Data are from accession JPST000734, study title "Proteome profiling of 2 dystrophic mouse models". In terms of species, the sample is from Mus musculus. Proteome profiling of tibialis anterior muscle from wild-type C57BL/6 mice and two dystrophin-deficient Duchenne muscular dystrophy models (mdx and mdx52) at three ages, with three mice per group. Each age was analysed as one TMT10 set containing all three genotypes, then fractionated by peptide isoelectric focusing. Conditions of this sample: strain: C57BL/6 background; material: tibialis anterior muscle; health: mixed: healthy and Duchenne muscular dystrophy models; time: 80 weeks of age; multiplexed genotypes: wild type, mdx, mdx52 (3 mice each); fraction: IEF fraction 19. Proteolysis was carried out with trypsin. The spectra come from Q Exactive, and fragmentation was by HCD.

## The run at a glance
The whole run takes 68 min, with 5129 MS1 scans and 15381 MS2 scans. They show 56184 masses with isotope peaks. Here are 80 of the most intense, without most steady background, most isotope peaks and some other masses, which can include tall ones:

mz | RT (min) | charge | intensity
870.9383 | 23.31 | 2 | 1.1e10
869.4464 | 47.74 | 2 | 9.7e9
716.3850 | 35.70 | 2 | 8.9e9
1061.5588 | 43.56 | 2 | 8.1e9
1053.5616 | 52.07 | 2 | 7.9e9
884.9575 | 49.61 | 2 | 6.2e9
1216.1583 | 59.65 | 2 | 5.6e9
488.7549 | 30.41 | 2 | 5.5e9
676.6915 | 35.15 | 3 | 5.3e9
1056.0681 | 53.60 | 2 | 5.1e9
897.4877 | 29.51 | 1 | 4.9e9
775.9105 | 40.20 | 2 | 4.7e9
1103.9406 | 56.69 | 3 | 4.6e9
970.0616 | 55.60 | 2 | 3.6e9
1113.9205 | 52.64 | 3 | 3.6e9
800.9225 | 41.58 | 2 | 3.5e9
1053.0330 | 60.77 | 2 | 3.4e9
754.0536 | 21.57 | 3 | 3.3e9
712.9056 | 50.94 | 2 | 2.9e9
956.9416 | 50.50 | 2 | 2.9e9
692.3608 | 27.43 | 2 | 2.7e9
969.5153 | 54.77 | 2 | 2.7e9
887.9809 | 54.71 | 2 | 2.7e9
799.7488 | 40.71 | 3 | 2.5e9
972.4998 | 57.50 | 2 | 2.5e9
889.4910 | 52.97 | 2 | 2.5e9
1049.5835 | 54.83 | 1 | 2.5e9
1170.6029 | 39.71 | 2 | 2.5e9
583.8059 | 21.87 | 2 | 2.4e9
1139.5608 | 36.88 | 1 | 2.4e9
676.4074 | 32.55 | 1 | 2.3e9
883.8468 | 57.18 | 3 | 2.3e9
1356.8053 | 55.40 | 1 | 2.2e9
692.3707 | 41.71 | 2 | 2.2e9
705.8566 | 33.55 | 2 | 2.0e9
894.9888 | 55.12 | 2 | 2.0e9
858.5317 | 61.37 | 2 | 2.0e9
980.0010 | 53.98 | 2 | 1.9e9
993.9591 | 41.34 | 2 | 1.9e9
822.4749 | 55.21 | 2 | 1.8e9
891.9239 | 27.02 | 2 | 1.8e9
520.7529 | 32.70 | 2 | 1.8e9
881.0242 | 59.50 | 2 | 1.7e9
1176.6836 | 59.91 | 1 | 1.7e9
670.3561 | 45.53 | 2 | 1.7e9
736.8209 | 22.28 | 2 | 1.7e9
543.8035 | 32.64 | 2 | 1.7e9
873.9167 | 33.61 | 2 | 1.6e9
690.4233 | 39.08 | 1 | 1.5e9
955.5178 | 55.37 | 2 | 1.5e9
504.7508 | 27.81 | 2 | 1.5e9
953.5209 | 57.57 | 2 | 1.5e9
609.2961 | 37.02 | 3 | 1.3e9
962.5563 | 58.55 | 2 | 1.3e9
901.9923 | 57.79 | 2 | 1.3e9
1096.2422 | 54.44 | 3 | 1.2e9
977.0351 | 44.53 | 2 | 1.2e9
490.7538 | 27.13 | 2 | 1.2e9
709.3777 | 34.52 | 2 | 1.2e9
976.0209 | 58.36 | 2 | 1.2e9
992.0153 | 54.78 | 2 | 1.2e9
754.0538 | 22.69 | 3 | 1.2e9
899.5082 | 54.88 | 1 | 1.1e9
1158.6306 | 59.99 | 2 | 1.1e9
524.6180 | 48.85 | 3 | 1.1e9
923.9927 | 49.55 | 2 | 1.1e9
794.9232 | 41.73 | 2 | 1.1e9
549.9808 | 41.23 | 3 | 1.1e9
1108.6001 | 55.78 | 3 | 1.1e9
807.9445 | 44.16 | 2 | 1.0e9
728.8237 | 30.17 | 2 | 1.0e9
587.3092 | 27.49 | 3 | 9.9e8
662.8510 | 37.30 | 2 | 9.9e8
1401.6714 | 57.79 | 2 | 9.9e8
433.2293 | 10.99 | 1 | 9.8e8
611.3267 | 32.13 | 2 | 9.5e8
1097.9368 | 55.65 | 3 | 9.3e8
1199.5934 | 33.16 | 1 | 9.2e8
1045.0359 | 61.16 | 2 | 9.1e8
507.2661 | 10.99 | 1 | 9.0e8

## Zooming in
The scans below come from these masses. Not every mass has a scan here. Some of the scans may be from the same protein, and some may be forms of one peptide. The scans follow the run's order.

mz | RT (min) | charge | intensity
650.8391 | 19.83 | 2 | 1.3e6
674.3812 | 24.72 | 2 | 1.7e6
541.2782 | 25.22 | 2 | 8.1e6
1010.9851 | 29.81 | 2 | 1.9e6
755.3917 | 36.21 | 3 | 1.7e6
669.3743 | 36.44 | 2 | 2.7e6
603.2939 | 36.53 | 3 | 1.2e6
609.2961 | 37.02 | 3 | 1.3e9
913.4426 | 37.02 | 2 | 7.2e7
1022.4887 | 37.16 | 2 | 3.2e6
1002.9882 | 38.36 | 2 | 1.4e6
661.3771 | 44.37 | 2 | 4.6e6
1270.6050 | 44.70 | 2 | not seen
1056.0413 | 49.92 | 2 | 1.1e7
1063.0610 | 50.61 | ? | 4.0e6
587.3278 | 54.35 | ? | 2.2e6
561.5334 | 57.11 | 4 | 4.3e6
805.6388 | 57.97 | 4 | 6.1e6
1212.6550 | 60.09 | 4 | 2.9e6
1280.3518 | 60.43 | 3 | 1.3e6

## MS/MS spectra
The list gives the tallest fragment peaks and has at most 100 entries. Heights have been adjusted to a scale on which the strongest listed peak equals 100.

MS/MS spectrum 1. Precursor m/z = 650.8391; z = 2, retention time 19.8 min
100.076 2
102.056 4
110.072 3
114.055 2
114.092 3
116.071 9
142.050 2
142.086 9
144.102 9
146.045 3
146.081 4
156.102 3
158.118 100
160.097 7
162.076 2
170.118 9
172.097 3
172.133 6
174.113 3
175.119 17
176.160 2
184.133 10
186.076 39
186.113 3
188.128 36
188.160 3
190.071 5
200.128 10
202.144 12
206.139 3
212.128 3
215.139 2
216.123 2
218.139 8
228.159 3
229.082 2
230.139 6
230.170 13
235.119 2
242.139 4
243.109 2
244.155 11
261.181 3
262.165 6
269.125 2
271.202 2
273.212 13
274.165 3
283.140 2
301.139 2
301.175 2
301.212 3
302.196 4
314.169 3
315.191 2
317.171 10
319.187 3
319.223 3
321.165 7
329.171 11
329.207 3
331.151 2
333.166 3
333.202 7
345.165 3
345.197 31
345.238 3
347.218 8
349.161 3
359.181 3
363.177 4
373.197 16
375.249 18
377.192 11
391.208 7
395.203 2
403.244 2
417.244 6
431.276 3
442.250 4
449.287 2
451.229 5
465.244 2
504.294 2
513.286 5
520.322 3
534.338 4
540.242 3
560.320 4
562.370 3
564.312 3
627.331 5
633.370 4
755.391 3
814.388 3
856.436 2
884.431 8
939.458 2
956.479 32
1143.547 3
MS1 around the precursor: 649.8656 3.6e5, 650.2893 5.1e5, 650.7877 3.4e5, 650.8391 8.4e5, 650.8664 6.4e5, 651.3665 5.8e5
Peak annotations:
  102.06 immonium E
  175.12 y1
  230.17 cleaved tag
  345.20 b1
  417.24 y3
  442.25 b2
  513.29 b3
  627.33 b4
  755.39 b5
  856.44 a6
  884.43 b6
  939.46 y8-NH3
  956.48 y8
Peptide matches:
1. [TMT6plex]-DPANQEIER 98%
From: Aconitate hydratase, mitochondrial (Aco2, Q99KI0)

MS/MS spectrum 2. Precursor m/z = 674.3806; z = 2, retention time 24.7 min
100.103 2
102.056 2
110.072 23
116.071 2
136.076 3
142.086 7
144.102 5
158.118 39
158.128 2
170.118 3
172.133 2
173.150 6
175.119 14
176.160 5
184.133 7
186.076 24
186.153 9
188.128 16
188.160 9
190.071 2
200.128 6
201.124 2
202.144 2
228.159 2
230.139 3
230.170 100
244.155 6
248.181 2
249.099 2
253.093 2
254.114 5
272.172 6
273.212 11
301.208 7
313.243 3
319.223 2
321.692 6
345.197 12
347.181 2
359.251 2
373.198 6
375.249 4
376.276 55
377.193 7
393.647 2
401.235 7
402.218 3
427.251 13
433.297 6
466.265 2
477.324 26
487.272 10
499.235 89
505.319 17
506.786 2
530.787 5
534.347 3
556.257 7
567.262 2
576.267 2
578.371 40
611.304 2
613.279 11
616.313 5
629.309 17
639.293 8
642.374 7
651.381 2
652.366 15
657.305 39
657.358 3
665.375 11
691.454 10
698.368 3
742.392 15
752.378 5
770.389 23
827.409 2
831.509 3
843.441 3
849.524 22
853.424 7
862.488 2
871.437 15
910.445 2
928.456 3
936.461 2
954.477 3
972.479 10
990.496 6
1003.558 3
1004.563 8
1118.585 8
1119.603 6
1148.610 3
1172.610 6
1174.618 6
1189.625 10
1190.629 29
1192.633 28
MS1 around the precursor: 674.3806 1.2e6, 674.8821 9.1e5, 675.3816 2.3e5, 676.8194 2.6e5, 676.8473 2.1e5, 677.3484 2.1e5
Peak annotations:
  230.17 cleaved tag
  345.20 b1
  359.25 y1-NH3
  376.28 y1
  402.22 b2
  477.32 y2
  499.24 b3
  556.26 b4
  578.37 y3
  629.31 a5
  639.29 b5-H2O
  657.31 b5
  665.38 precursor-H2O^2+
  691.45 y4
  742.39 a6
  752.38 b6-H2O
  770.39 b6
  831.51 y6-H2O
  843.44 a7
  849.52 y6
  853.42 b7-H2O
  871.44 b7
  954.48 b8-H2O
  972.48 b8
  1003.56 y8
Peptide matches:
1. [TMT6plex]-DGD[Dehydrated]GTITTK[TMT6plex] 90%
From: Calmodulin-1 (Calm1, P0DP26)

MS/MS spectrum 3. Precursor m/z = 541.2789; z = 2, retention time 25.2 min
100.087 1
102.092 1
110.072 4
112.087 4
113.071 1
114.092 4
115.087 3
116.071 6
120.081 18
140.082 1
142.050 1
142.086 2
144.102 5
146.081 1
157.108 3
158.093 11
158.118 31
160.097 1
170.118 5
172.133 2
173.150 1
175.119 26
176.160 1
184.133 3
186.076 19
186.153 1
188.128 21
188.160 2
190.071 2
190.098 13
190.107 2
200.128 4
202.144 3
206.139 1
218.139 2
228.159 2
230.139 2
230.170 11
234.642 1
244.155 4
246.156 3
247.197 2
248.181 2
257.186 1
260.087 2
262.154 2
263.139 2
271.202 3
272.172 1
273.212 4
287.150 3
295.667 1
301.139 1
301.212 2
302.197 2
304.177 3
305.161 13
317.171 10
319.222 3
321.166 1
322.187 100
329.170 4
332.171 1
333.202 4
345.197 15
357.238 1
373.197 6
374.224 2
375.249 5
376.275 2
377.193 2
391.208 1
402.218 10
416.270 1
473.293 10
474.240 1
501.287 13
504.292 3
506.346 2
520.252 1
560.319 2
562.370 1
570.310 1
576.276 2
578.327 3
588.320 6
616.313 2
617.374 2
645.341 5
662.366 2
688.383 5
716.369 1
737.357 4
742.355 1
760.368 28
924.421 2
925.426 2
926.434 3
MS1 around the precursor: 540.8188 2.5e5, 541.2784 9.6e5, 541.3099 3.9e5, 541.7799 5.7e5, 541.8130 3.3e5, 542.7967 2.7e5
Peak annotations:
  112.09 immonium R-NH3
  120.08 immonium F
  157.11 y1-H2O
  158.09 y1-NH3
  175.12 y1
  230.17 cleaved tag
  260.09 internal SGD
  304.18 y2-H2O
  305.16 y2-NH3
  322.19 y2
  345.20 b1
  374.22 a2
  402.22 b2
  473.29 a3
  501.29 b3
  570.31 b4-H2O
  588.32 b4
  645.34 b5
  737.36 y7
  742.36 b6-H2O
  760.37 b6
Peptide matches:
1. [TMT6plex]-DGVSGDFR 99%
From: Ribosyldihydronicotinamide dehydrogenase [quinone] (Nqo2, Q9JI75)

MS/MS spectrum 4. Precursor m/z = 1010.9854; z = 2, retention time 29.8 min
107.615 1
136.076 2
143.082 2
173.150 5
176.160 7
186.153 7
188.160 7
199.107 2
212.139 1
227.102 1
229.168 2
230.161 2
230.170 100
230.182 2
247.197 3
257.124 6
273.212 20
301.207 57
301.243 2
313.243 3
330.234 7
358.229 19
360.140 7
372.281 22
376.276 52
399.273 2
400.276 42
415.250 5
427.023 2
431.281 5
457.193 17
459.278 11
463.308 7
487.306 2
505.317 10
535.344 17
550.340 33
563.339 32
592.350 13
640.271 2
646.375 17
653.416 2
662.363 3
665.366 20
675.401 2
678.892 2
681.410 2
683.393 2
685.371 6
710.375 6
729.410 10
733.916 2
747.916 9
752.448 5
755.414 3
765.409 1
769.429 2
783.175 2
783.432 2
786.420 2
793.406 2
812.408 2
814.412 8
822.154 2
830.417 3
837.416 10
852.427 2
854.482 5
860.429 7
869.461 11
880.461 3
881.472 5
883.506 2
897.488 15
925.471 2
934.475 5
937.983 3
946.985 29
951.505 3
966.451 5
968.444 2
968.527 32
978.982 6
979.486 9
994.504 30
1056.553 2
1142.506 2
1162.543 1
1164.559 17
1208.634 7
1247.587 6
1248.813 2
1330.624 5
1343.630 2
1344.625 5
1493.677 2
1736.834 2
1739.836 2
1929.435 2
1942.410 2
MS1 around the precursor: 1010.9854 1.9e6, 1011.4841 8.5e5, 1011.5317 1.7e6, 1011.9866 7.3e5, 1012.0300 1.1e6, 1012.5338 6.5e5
Peak annotations:
  136.08 immonium Y
  230.17 cleaved tag
  273.21 a1
  301.21 b1
  372.28 a2
  376.28 y1
  400.28 b2
  463.31 y2
  535.34 a3
  550.34 y3
  563.34 b3
  646.38 b4-CH4SO
  665.37 y4
  710.38 b4
  793.41 b5-CH4SO
  837.42 y6
  966.45 y7
  978.98 precursor-CH4SO^2+
  979.49 precursor-CH4SO^2+ 13C
  1164.56 y9
Peptide matches:
1. [TMT6plex]-AVYM[Oxidation]M[Oxidation]PTEGDDSSK[TMT6plex] 99%
From: Ubiquitin carboxyl-terminal hydrolase 7 (Usp7, Q6A4J8)

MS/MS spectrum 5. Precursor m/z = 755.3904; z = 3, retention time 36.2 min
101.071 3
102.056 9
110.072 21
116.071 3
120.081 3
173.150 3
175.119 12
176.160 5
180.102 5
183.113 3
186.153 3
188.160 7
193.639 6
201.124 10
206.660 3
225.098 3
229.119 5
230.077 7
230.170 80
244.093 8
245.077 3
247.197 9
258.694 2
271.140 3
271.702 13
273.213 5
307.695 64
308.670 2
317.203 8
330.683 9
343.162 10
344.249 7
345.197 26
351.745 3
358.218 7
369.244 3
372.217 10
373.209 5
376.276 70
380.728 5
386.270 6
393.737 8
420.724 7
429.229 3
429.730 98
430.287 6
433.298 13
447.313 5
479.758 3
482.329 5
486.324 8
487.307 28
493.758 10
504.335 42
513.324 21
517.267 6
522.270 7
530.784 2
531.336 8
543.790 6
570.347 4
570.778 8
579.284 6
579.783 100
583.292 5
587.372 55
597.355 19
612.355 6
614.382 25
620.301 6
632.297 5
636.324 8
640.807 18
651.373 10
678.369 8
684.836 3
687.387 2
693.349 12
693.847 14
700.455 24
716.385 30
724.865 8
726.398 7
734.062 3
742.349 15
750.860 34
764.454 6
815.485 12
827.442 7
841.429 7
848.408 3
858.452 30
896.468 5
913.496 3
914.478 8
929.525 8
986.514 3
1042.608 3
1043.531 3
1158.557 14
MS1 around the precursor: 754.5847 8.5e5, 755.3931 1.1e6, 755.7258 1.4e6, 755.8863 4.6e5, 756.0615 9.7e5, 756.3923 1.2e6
Peak annotations:
  101.07 immonium Q
  102.06 immonium E
  193.64 b1^2+
  201.12 internal ID-CO
  229.12 internal ID
  230.08 internal ND
  230.17 cleaved tag
  244.09 internal DQ
  245.08 internal DE
  307.70 b3^2+
  343.16 internal DLN
  372.22 b4^2+
  376.28 y1
  386.27 b1
  420.72 b5-H2O^2+
  429.73 b5^2+
  482.33 b2-NH3
  486.32 y2-H2O
  487.31 y2-NH3
  493.76 b6^2+
  504.34 y2
  522.27 b7^2+
  570.78 b8-H2O^2+
  579.78 b8^2+
  587.37 y3-CH4SO
  597.36 b3-NH3
  614.38 b3
  636.32 b9^2+
  651.37 y3
  684.84 b10-NH3^2+
  693.35 b10^2+
  693.85 b10^2+ 13C
  700.46 y4-CH4SO
  726.40 b4-NH3
  734.06 precursor-CH4SO^3+
  742.35 b11-NH3^2+
  750.86 b11^2+
  764.45 y4
  815.49 y5-CH4SO
  841.43 b5-NH3
  858.45 b5
  929.53 y6-CH4SO
  986.51 b6
  1042.61 y7-CH4SO
  1043.53 b7
  1158.56 b8
Peptide matches:
1. [TMT6plex]-RIDEDQGDLNDLM[Oxidation]QK[TMT6plex] 99%
From: Myosin XVIIIb (Myo18b, E9PV66)

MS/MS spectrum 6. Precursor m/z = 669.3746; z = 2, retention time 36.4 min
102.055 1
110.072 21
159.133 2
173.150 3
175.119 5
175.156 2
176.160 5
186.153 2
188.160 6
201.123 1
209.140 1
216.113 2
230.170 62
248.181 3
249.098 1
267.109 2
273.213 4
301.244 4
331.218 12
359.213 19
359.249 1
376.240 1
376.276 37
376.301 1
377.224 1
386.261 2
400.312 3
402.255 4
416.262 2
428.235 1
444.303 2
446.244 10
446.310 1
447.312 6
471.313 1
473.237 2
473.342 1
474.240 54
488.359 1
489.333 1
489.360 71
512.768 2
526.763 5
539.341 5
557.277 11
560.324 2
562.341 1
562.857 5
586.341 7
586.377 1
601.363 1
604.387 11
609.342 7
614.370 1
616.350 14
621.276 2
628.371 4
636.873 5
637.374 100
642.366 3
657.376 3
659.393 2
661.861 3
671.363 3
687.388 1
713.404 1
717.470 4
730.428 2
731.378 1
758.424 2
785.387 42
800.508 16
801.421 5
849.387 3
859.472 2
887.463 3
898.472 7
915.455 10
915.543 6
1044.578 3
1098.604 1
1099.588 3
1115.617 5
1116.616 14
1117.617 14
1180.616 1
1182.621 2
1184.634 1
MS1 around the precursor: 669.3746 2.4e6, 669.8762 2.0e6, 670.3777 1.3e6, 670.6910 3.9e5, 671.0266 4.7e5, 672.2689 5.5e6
Peak annotations:
  102.06 immonium E
  230.17 cleaved tag
  331.22 a1
  359.21 b1
  359.25 y1-NH3
  376.28 y1
  446.24 a2
  474.24 b2
  489.36 y2
  557.28 b3-CH4SO
  586.38 y3-H2O
  604.39 y3
  621.28 b3
  637.37 precursor-CH4SO^2+
  717.47 y4
  785.39 b5-CH4SO
  800.51 y5-CH4SO
  849.39 b5
  898.47 b6-CH4SO
Peptide matches:
1. [TMT6plex]-EDM[Oxidation]IDIK[TMT6plex] 99%
From: Ras-related protein Rab-6A (Rab6a, P35279)

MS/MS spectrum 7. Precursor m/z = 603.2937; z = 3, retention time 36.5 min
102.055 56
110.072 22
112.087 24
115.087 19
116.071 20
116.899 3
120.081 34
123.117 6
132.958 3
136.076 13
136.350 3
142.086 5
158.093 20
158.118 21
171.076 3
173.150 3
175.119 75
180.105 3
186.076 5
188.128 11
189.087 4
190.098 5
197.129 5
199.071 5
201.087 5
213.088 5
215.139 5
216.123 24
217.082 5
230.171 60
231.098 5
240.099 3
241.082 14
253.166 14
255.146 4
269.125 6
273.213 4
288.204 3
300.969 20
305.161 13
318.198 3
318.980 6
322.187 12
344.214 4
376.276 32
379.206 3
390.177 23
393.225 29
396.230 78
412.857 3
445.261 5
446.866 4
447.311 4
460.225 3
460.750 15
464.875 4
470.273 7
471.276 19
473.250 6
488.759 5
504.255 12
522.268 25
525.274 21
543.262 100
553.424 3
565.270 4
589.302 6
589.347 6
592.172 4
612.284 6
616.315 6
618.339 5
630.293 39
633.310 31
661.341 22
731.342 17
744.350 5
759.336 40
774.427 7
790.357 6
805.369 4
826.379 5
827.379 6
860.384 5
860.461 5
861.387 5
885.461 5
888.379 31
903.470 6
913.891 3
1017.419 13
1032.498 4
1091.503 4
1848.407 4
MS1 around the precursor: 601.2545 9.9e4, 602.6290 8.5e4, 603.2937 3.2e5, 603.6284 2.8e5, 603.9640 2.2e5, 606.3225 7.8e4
Peak annotations:
  102.06 immonium E
  112.09 immonium R-NH3
  120.08 immonium F
  158.09 y1-NH3
  175.12 y1
  189.09 internal TD-CO
  199.07 internal TD-H2O
  201.09 internal EA
  217.08 internal TD
  230.17 cleaved tag
  305.16 y2-NH3
  322.19 y2
  393.23 y3
  396.23 y6^2+
  460.75 y7^2+
  470.27 internal IREA
  504.26 y4-H2O
  522.27 y4
  525.27 y8^2+
  543.26 b3
  612.28 b4-H2O
  630.29 b4
  633.31 y10^2+
  661.34 y5-NH3
  731.34 a5
  759.34 b5
  774.43 y6-NH3
  860.38 a6
  861.39 a6 13C
  888.38 b6
  903.47 y7-NH3
  1017.42 b7
Peptide matches:
1. [TMT6plex]-D[Dehydrated]TDSEEEIREAFR 40%
2. [TMT6plex]-DTD[Dehydrated]SEEEIREAFR 40%
3. [TMT6plex]-DT[Dehydrated]DSEEEIREAFR 5%
The peaks do not settle the modification site.
From: Calmodulin-1 (Calm1, P0DP26) (or a close relative)

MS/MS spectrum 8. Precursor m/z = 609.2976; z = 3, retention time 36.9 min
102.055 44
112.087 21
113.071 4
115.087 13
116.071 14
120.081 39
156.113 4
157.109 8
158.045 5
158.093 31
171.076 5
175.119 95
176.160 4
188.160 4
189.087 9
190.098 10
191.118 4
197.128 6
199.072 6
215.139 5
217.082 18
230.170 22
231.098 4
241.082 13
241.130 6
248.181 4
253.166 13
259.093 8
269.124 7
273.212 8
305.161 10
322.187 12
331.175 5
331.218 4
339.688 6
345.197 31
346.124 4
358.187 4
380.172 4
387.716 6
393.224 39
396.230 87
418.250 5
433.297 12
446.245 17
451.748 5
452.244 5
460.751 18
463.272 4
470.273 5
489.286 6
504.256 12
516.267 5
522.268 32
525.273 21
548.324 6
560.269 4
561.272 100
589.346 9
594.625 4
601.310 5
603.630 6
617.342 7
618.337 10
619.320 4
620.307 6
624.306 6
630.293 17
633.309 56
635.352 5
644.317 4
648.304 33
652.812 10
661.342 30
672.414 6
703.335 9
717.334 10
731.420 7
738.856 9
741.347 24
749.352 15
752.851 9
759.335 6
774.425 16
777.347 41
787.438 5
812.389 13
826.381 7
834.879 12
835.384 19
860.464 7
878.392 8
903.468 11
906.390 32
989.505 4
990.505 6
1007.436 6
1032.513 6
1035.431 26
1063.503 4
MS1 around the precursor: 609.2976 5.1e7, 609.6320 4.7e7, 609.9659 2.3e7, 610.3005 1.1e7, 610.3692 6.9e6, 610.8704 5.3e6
Peak annotations:
  102.06 immonium E
  112.09 immonium R-NH3
  120.08 immonium F
  157.11 y1-H2O
  158.09 y1-NH3
  175.12 y1
  189.09 internal TD-CO
  199.07 internal TD-H2O
  217.08 internal TD
  230.17 cleaved tag
  231.10 internal EE-CO
  241.08 internal EE-H2O
  259.09 internal EE
  305.16 y2-NH3
  322.19 y2
  331.18 y5-NH3^2+
  339.69 y5^2+
  345.20 b1
  346.12 internal SEE
  387.72 y6-NH3^2+
  393.22 y3
  396.23 y6^2+
  418.25 a2
  446.25 b2
  451.75 y7-H2O^2+
  460.75 y7^2+
  470.27 internal IREA
  504.26 y4-H2O
  516.27 y8-H2O^2+
  522.27 y4
  525.27 y8^2+
  561.27 b3
  620.31 a4
  624.31 y10-H2O^2+
  630.29 b4-H2O
  633.31 y10^2+
  648.30 b4
  652.81 b9^2+
  661.34 y5-NH3
  717.33 b10^2+
  741.35 y12^2+
  749.35 a5
  752.85 b11^2+
  759.34 b5-H2O
  774.43 y6-NH3
  777.35 b5
  826.38 b12^2+
  878.39 a6
  903.47 y7-NH3
  906.39 b6
  1007.44 a7
  1032.51 y8-NH3
  1035.43 b7
Peptide matches:
1. [TMT6plex]-DTDSEEEIREAFR 99%
From: Calmodulin-1 (Calm1, P0DP26) (or a close relative)

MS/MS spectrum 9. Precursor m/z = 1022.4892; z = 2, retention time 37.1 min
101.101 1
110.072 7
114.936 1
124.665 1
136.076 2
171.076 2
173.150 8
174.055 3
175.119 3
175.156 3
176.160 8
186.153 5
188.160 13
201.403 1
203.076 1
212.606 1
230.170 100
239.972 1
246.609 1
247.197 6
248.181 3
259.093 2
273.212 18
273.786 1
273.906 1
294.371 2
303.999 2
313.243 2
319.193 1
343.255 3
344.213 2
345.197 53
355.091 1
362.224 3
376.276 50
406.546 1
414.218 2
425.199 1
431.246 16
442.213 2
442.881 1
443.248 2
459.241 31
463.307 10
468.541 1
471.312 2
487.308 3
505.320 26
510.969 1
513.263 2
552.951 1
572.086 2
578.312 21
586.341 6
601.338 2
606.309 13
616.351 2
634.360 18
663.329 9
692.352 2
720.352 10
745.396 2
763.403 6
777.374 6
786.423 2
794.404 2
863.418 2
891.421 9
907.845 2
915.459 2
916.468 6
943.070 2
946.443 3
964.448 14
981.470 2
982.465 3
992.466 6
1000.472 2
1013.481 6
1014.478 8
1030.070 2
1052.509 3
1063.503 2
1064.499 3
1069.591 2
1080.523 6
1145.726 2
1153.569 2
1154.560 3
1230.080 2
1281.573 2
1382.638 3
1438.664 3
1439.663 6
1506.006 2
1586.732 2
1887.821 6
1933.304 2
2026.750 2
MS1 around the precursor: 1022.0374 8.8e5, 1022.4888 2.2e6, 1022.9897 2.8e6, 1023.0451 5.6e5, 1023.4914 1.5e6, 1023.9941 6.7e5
Peak annotations:
  230.17 cleaved tag
  259.09 internal EE
  345.20 b1
  376.28 y1
  431.25 a2
  442.21 b2-NH3
  459.24 b2
  487.31 y2-H2O
  505.32 y2
  578.31 a3
  606.31 b3
  616.35 y3-H2O
  634.36 y3
  663.33 b4
  692.35 a5
  720.35 b5
  745.40 y4-H2O
  763.40 y4
  777.37 b6
  863.42 a7
  891.42 b7
  964.45 y5-NH3
  981.47 y5
  992.47 b8
  1013.48 precursor-H2O^2+
  1052.51 y6
  1063.50 b9
  1153.57 y7
  1281.57 b10
  1438.66 y11
Peptide matches:
1. [TMT6plex]-DNFGGGNTAW[Dioxidation]EEEK[TMT6plex] 90%
From: Protein disulfide isomerase Creld1 (Creld1, Q91XD7)

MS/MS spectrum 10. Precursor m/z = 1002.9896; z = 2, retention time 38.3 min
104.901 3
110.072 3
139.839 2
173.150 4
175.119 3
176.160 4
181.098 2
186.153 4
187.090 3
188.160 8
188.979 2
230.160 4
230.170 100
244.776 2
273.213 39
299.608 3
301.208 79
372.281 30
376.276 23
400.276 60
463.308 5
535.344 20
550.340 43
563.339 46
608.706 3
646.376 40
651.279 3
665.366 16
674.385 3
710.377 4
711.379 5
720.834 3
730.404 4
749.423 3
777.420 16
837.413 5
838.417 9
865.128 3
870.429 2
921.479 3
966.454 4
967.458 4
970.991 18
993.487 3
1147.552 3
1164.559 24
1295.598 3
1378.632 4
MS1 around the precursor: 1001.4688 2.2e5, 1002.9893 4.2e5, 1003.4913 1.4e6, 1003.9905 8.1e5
Relative to scan 4, the neutral mass is about 15.99 Da lighter. Shared peaks include that scan's b4, y1, y2, y3, y4, y6, y7 and y9.
Peak annotations:
  230.17 cleaved tag
  273.21 a1
  301.21 b1
  372.28 a2
  376.28 y1
  400.28 b2
  463.31 y2
  535.34 a3
  550.34 y3
  563.34 b3
  646.38 b4-CH4SO
  665.37 y4
  710.38 b4
  777.42 b5-CH4SO
  837.41 y6
  966.45 y7
  967.46 y7 13C
  970.99 precursor-CH4SO^2+
  1164.56 y9
  1295.60 y10
  1378.63 y11-CH4SO
Peptide matches:
1. [TMT6plex]-AVYM[Oxidation]MPTEGDDSSK[TMT6plex] 99%
From: Ubiquitin carboxyl-terminal hydrolase 7 (Usp7, Q6A4J8)

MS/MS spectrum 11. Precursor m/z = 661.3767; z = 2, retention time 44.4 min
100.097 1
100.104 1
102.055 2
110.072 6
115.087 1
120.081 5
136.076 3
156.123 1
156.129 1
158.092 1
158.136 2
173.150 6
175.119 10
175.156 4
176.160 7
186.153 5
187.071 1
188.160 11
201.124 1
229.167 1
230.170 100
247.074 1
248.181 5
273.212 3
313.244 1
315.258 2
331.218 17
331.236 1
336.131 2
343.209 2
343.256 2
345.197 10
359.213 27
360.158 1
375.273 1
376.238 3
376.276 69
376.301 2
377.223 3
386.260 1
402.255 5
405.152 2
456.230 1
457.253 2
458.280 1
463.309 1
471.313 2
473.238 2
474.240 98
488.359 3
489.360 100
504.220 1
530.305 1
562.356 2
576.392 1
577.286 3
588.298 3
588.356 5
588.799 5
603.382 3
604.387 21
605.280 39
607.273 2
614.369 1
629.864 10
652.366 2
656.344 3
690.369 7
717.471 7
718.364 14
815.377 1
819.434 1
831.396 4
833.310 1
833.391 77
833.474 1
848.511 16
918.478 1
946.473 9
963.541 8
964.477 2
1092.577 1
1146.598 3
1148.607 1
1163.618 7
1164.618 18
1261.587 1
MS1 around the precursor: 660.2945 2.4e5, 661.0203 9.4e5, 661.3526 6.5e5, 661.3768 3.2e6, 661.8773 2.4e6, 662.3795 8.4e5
Against scan 6, the neutral mass is about 16.00 Da lighter. Recurring here: scan 6's b1, b2, y1, y2, y3 and y4. Shifted by that mass: that scan's b3 to 605.28, b5 to 833.39.
Peak annotations:
  102.06 immonium E
  230.17 cleaved tag
  247.07 internal DM
  331.22 a1
  359.21 b1
  360.16 internal DMI
  376.28 y1
  456.23 b2-H2O
  474.24 b2
  489.36 y2
  577.29 a3
  604.39 y3
  605.28 b3
  652.37 precursor-H2O^2+
  690.37 a4
  717.47 y4
  718.36 b4
  815.38 b5-H2O
  833.39 b5
  848.51 y5
  918.48 a6
  946.47 b6
  963.54 y6
Peptide matches:
1. [TMT6plex]-EDMIDIK[TMT6plex] 99%
From: Ras-related protein Rab-6A (Rab6a, P35279)

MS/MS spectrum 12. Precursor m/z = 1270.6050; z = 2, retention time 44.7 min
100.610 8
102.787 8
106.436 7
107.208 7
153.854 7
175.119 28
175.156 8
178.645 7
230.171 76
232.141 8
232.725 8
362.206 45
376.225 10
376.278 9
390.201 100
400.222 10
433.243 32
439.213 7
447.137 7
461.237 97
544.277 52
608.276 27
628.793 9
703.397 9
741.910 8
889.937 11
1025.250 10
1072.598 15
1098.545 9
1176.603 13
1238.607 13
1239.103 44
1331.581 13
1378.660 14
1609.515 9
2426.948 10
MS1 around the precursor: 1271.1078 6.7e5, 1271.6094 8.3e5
Peak annotations:
  175.12 y1
  230.17 cleaved tag
  232.14 y2
  362.21 a1
  390.20 b1
  433.24 a2
  447.14 internal DSDE
  461.24 b2
  544.28 b3-CH4SO
  608.28 b3
  703.40 y6
  1098.55 b8-CH4SO
  1176.60 y11
  1238.61 precursor-CH4SO^2+
  1378.66 y13
Peptide matches:
1. [TMT6plex]-C[Carbamidomethyl]AM[Oxidation]PQTLDSDEVSSAC[Carbamidomethyl]IVVGR 90%
From: Protein FAM234A (Fam234a, Q8C0Z1)

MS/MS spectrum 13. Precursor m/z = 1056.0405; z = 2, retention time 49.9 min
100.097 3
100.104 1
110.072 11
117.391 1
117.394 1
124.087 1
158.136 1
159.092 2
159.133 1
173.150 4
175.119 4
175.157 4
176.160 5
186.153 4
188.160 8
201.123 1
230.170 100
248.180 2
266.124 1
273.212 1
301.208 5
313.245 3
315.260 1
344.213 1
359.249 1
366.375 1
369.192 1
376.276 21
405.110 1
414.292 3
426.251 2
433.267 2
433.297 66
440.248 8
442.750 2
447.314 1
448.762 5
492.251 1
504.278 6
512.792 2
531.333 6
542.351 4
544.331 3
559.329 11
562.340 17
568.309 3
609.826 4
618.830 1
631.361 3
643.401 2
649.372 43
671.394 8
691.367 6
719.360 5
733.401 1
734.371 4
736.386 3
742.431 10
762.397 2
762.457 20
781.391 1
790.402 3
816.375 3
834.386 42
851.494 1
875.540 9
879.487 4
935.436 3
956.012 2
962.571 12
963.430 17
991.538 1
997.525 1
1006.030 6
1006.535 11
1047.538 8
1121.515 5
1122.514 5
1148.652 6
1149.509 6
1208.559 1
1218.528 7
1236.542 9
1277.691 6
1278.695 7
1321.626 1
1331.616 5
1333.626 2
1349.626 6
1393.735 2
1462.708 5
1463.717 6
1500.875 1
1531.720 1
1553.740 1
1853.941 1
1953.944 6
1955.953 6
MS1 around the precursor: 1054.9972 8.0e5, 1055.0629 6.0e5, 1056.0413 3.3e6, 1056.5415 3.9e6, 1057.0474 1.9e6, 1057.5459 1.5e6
Peak annotations:
  159.09 immonium W
  201.12 internal SI
  230.17 cleaved tag
  359.25 y1-NH3
  376.28 y1
  405.11 internal C[Carbamidomethyl]DE
  433.30 y2
  531.33 a2
  544.33 y3-H2O
  559.33 b2
  562.34 y3
  631.36 y4-H2O
  649.37 y4
  691.37 a3
  719.36 b3
  762.46 y5
  816.38 b4-H2O
  834.39 b4
  875.54 y6
  935.44 a5
  962.57 y7
  963.43 b5
  1121.52 a6
  1122.51 a6 13C
  1148.65 y8
  1149.51 b6
  1218.53 b7-H2O
  1236.54 b7
  1277.69 y9
  1278.70 y9 13C
  1321.63 a8
  1331.62 b8-H2O
  1349.63 b8
  1462.71 b9
  1463.72 b9 13C
  1531.72 b10-H2O
Peptide matches:
1. [TMT6plex]-TK[Succinyl]C[Carbamidomethyl]DEWSIISEGK[TMT6plex] 90%
From: Serotransferrin (Tf, Q921I1)

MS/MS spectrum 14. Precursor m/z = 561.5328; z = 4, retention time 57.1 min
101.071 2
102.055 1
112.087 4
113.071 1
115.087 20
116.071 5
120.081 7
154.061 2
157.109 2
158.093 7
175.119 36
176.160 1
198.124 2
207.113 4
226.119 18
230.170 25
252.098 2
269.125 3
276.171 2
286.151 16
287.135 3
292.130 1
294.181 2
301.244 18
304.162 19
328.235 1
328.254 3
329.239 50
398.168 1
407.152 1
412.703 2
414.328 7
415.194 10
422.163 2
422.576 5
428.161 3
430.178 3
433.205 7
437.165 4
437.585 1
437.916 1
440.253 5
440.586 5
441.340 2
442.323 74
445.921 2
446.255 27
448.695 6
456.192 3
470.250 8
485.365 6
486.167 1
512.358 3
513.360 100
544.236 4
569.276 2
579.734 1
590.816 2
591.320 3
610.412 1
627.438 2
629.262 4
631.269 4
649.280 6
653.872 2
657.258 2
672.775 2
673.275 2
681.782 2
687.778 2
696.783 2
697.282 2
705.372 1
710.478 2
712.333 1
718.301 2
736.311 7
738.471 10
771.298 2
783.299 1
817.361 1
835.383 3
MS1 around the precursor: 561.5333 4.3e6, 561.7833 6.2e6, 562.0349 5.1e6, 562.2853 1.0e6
Peak annotations:
  101.07 immonium Q
  102.06 immonium E
  112.09 immonium R-NH3
  120.08 immonium F
  157.11 y1-H2O
  158.09 y1-NH3
  175.12 y1
  198.12 internal PQ-CO
  226.12 internal PQ
  230.17 cleaved tag
  286.15 y2-H2O
  287.14 y2-NH3
  292.13 internal SFG
  301.24 a1
  304.16 y2
  329.24 b1
  414.33 a2
  415.19 y3-H2O
  433.21 y3
  442.32 b2
  485.37 a3
  486.17 y8-NH3^2+
  513.36 b3
  544.24 y4-H2O
  579.73 y10^2+
  610.41 b4
  631.27 y5-H2O
  649.28 y5
  687.78 y12-H2O^2+
  696.78 y12^2+
  697.28 y12^2+ 13C
  710.48 a5
  718.30 y6-H2O
  736.31 y6
  738.47 b5
  817.36 y14^2+
  835.38 y7
Peptide matches:
1. [TMT6plex]-VLAPQISFGLDVSSEEER, carrying a calcium ion in place of two protons (+37.947 Da) at an undetermined site 90%
From: Ribosyldihydronicotinamide dehydrogenase [quinone] (Nqo2, Q9JI75)

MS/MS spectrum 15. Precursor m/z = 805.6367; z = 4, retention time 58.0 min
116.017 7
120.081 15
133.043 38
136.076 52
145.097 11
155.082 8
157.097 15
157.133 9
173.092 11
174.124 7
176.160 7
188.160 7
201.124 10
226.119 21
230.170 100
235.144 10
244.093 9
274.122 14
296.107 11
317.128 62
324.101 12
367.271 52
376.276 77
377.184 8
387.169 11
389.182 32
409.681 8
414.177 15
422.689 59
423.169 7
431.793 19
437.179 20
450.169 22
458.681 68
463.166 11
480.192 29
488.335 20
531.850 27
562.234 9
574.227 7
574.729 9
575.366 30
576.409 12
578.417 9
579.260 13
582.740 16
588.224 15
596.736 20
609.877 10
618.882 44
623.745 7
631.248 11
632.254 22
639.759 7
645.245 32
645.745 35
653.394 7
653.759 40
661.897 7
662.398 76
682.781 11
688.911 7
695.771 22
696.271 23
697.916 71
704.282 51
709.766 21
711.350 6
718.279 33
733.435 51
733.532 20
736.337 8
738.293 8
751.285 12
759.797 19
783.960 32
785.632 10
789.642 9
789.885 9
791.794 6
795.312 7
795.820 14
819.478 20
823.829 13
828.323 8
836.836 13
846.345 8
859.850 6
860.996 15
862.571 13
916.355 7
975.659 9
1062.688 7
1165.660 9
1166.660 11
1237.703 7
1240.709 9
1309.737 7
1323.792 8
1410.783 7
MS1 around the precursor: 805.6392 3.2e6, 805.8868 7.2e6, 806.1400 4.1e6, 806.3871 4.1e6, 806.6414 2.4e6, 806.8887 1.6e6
Peak annotations: none made
Peptide matches: no confident match

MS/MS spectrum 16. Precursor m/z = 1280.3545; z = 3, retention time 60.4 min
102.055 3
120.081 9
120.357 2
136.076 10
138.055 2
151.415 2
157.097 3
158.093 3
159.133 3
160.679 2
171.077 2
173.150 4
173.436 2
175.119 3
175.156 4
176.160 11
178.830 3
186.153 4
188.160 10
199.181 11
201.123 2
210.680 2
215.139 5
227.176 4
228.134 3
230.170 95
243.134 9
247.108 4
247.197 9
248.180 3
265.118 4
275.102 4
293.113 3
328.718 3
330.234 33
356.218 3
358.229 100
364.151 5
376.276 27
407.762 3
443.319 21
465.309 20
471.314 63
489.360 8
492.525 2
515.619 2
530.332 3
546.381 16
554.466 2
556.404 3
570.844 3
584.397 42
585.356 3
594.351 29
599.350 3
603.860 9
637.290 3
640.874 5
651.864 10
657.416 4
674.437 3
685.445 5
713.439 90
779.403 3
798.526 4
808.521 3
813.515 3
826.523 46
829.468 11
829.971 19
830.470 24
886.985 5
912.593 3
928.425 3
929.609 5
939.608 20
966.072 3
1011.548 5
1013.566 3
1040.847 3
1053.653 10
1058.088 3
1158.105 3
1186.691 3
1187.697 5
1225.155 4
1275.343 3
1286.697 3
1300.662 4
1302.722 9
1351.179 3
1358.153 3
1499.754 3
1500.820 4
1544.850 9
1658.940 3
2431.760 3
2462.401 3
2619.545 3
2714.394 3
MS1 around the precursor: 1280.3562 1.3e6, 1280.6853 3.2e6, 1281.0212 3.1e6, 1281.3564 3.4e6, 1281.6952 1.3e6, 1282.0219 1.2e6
Peak annotations:
  102.06 immonium E
  120.08 immonium F
  136.08 immonium Y
  157.10 internal GV
  199.18 internal IL-CO
  215.14 internal LE-CO
  227.18 internal IL
  228.13 internal LN
  230.17 cleaved tag
  243.13 internal LE
  265.12 internal EY-CO
  275.10 internal EY-H2O
  293.11 internal EY
  330.23 a1
  356.22 internal ILE
  358.23 b1
  364.15 internal TFD
  376.28 y1
  443.32 a2
  465.31 y6^2+
  471.31 b2
  489.36 y2
  546.38 y3
  556.40 a3
  584.40 b3
  594.35 y8^2+
  651.86 y9^2+
  657.42 y4-NH3
  674.44 y4
  685.45 a4
  713.44 b4
  798.53 a5
  813.52 y5-NH3
  826.52 b5
  829.47 y12^2+
  829.97 y12^2+ 13C
  830.47 y12^2+ 13C2
  886.99 y13^2+
  929.61 y6
  939.61 b6
  1053.65 b7
  1187.70 y8
  1302.72 y9
  1544.85 y11
Peptide matches:
1. [TMT6plex]-QILEILNSTGVEYETFDILEDEEVRQGLK[TMT6plex] 99%
From: Glutaredoxin-3 (Glrx3, Q9CQM9)

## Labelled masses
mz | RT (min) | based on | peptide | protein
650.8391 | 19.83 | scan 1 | [TMT6plex]-DPANQEIER | Aco2
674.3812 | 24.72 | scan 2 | [TMT6plex]-DGD[Dehydrated]GTITTK[TMT6plex] | Calm1
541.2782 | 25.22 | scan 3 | [TMT6plex]-DGVSGDFR | Nqo2
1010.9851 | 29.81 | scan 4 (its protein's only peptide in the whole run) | [TMT6plex]-AVYM[Oxidation]M[Oxidation]PTEGDDSSK[TMT6plex] | Usp7 (rests on one peptide)
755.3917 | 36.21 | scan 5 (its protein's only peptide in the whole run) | [TMT6plex]-RIDEDQGDLNDLM[Oxidation]QK[TMT6plex] | Myo18b (rests on one peptide)
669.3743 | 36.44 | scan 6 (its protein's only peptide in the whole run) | [TMT6plex]-EDM[Oxidation]IDIK[TMT6plex] | Rab6a (rests on one peptide)
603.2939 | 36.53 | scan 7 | [TMT6plex]-D[Dehydrated]TDSEEEIREAFR (site uncertain) | Calm1 (or a close relative)
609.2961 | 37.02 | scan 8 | [TMT6plex]-DTDSEEEIREAFR | Calm1 (or a close relative)
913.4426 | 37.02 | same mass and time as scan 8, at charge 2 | [TMT6plex]-DTDSEEEIREAFR | Calm1 (or a close relative)
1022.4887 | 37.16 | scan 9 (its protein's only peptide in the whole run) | [TMT6plex]-DNFGGGNTAW[Dioxidation]EEEK[TMT6plex] | Creld1 (rests on one peptide)
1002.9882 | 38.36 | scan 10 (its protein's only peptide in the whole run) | [TMT6plex]-AVYM[Oxidation]MPTEGDDSSK[TMT6plex] | Usp7 (rests on one peptide)
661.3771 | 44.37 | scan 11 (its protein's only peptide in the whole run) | [TMT6plex]-EDMIDIK[TMT6plex] | Rab6a (rests on one peptide)
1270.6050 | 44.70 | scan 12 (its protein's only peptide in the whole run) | [TMT6plex]-C[Carbamidomethyl]AM[Oxidation]PQTLDSDEVSSAC[Carbamidomethyl]IVVGR | Fam234a (rests on one peptide)
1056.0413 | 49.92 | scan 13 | [TMT6plex]-TK[Succinyl]C[Carbamidomethyl]DEWSIISEGK[TMT6plex] | Tf
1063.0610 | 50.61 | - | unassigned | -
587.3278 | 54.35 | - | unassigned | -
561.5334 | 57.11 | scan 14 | [TMT6plex]-VLAPQISFGLDVSSEEER with a calcium ion in place of two protons (+37.947 Da) (unlocalised) | Nqo2
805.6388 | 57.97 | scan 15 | unassigned | -
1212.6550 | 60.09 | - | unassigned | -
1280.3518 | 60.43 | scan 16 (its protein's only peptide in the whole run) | [TMT6plex]-QILEILNSTGVEYETFDILEDEEVRQGLK[TMT6plex] | Glrx3 (rests on one peptide)

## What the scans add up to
- Scans 2, 7 and 8: 2 peptides of Calmodulin-1 (Calm1, P0DP26). These scans cover residues 23-31 and 79-91 of its 149 residues. 1 of the peptides could also come from a close relative.
- Scans 3 and 14: 2 peptides of Ribosyldihydronicotinamide dehydrogenase [quinone] (Nqo2, Q9JI75). These scans cover residues 159-166 and 184-201 of its 231 residues.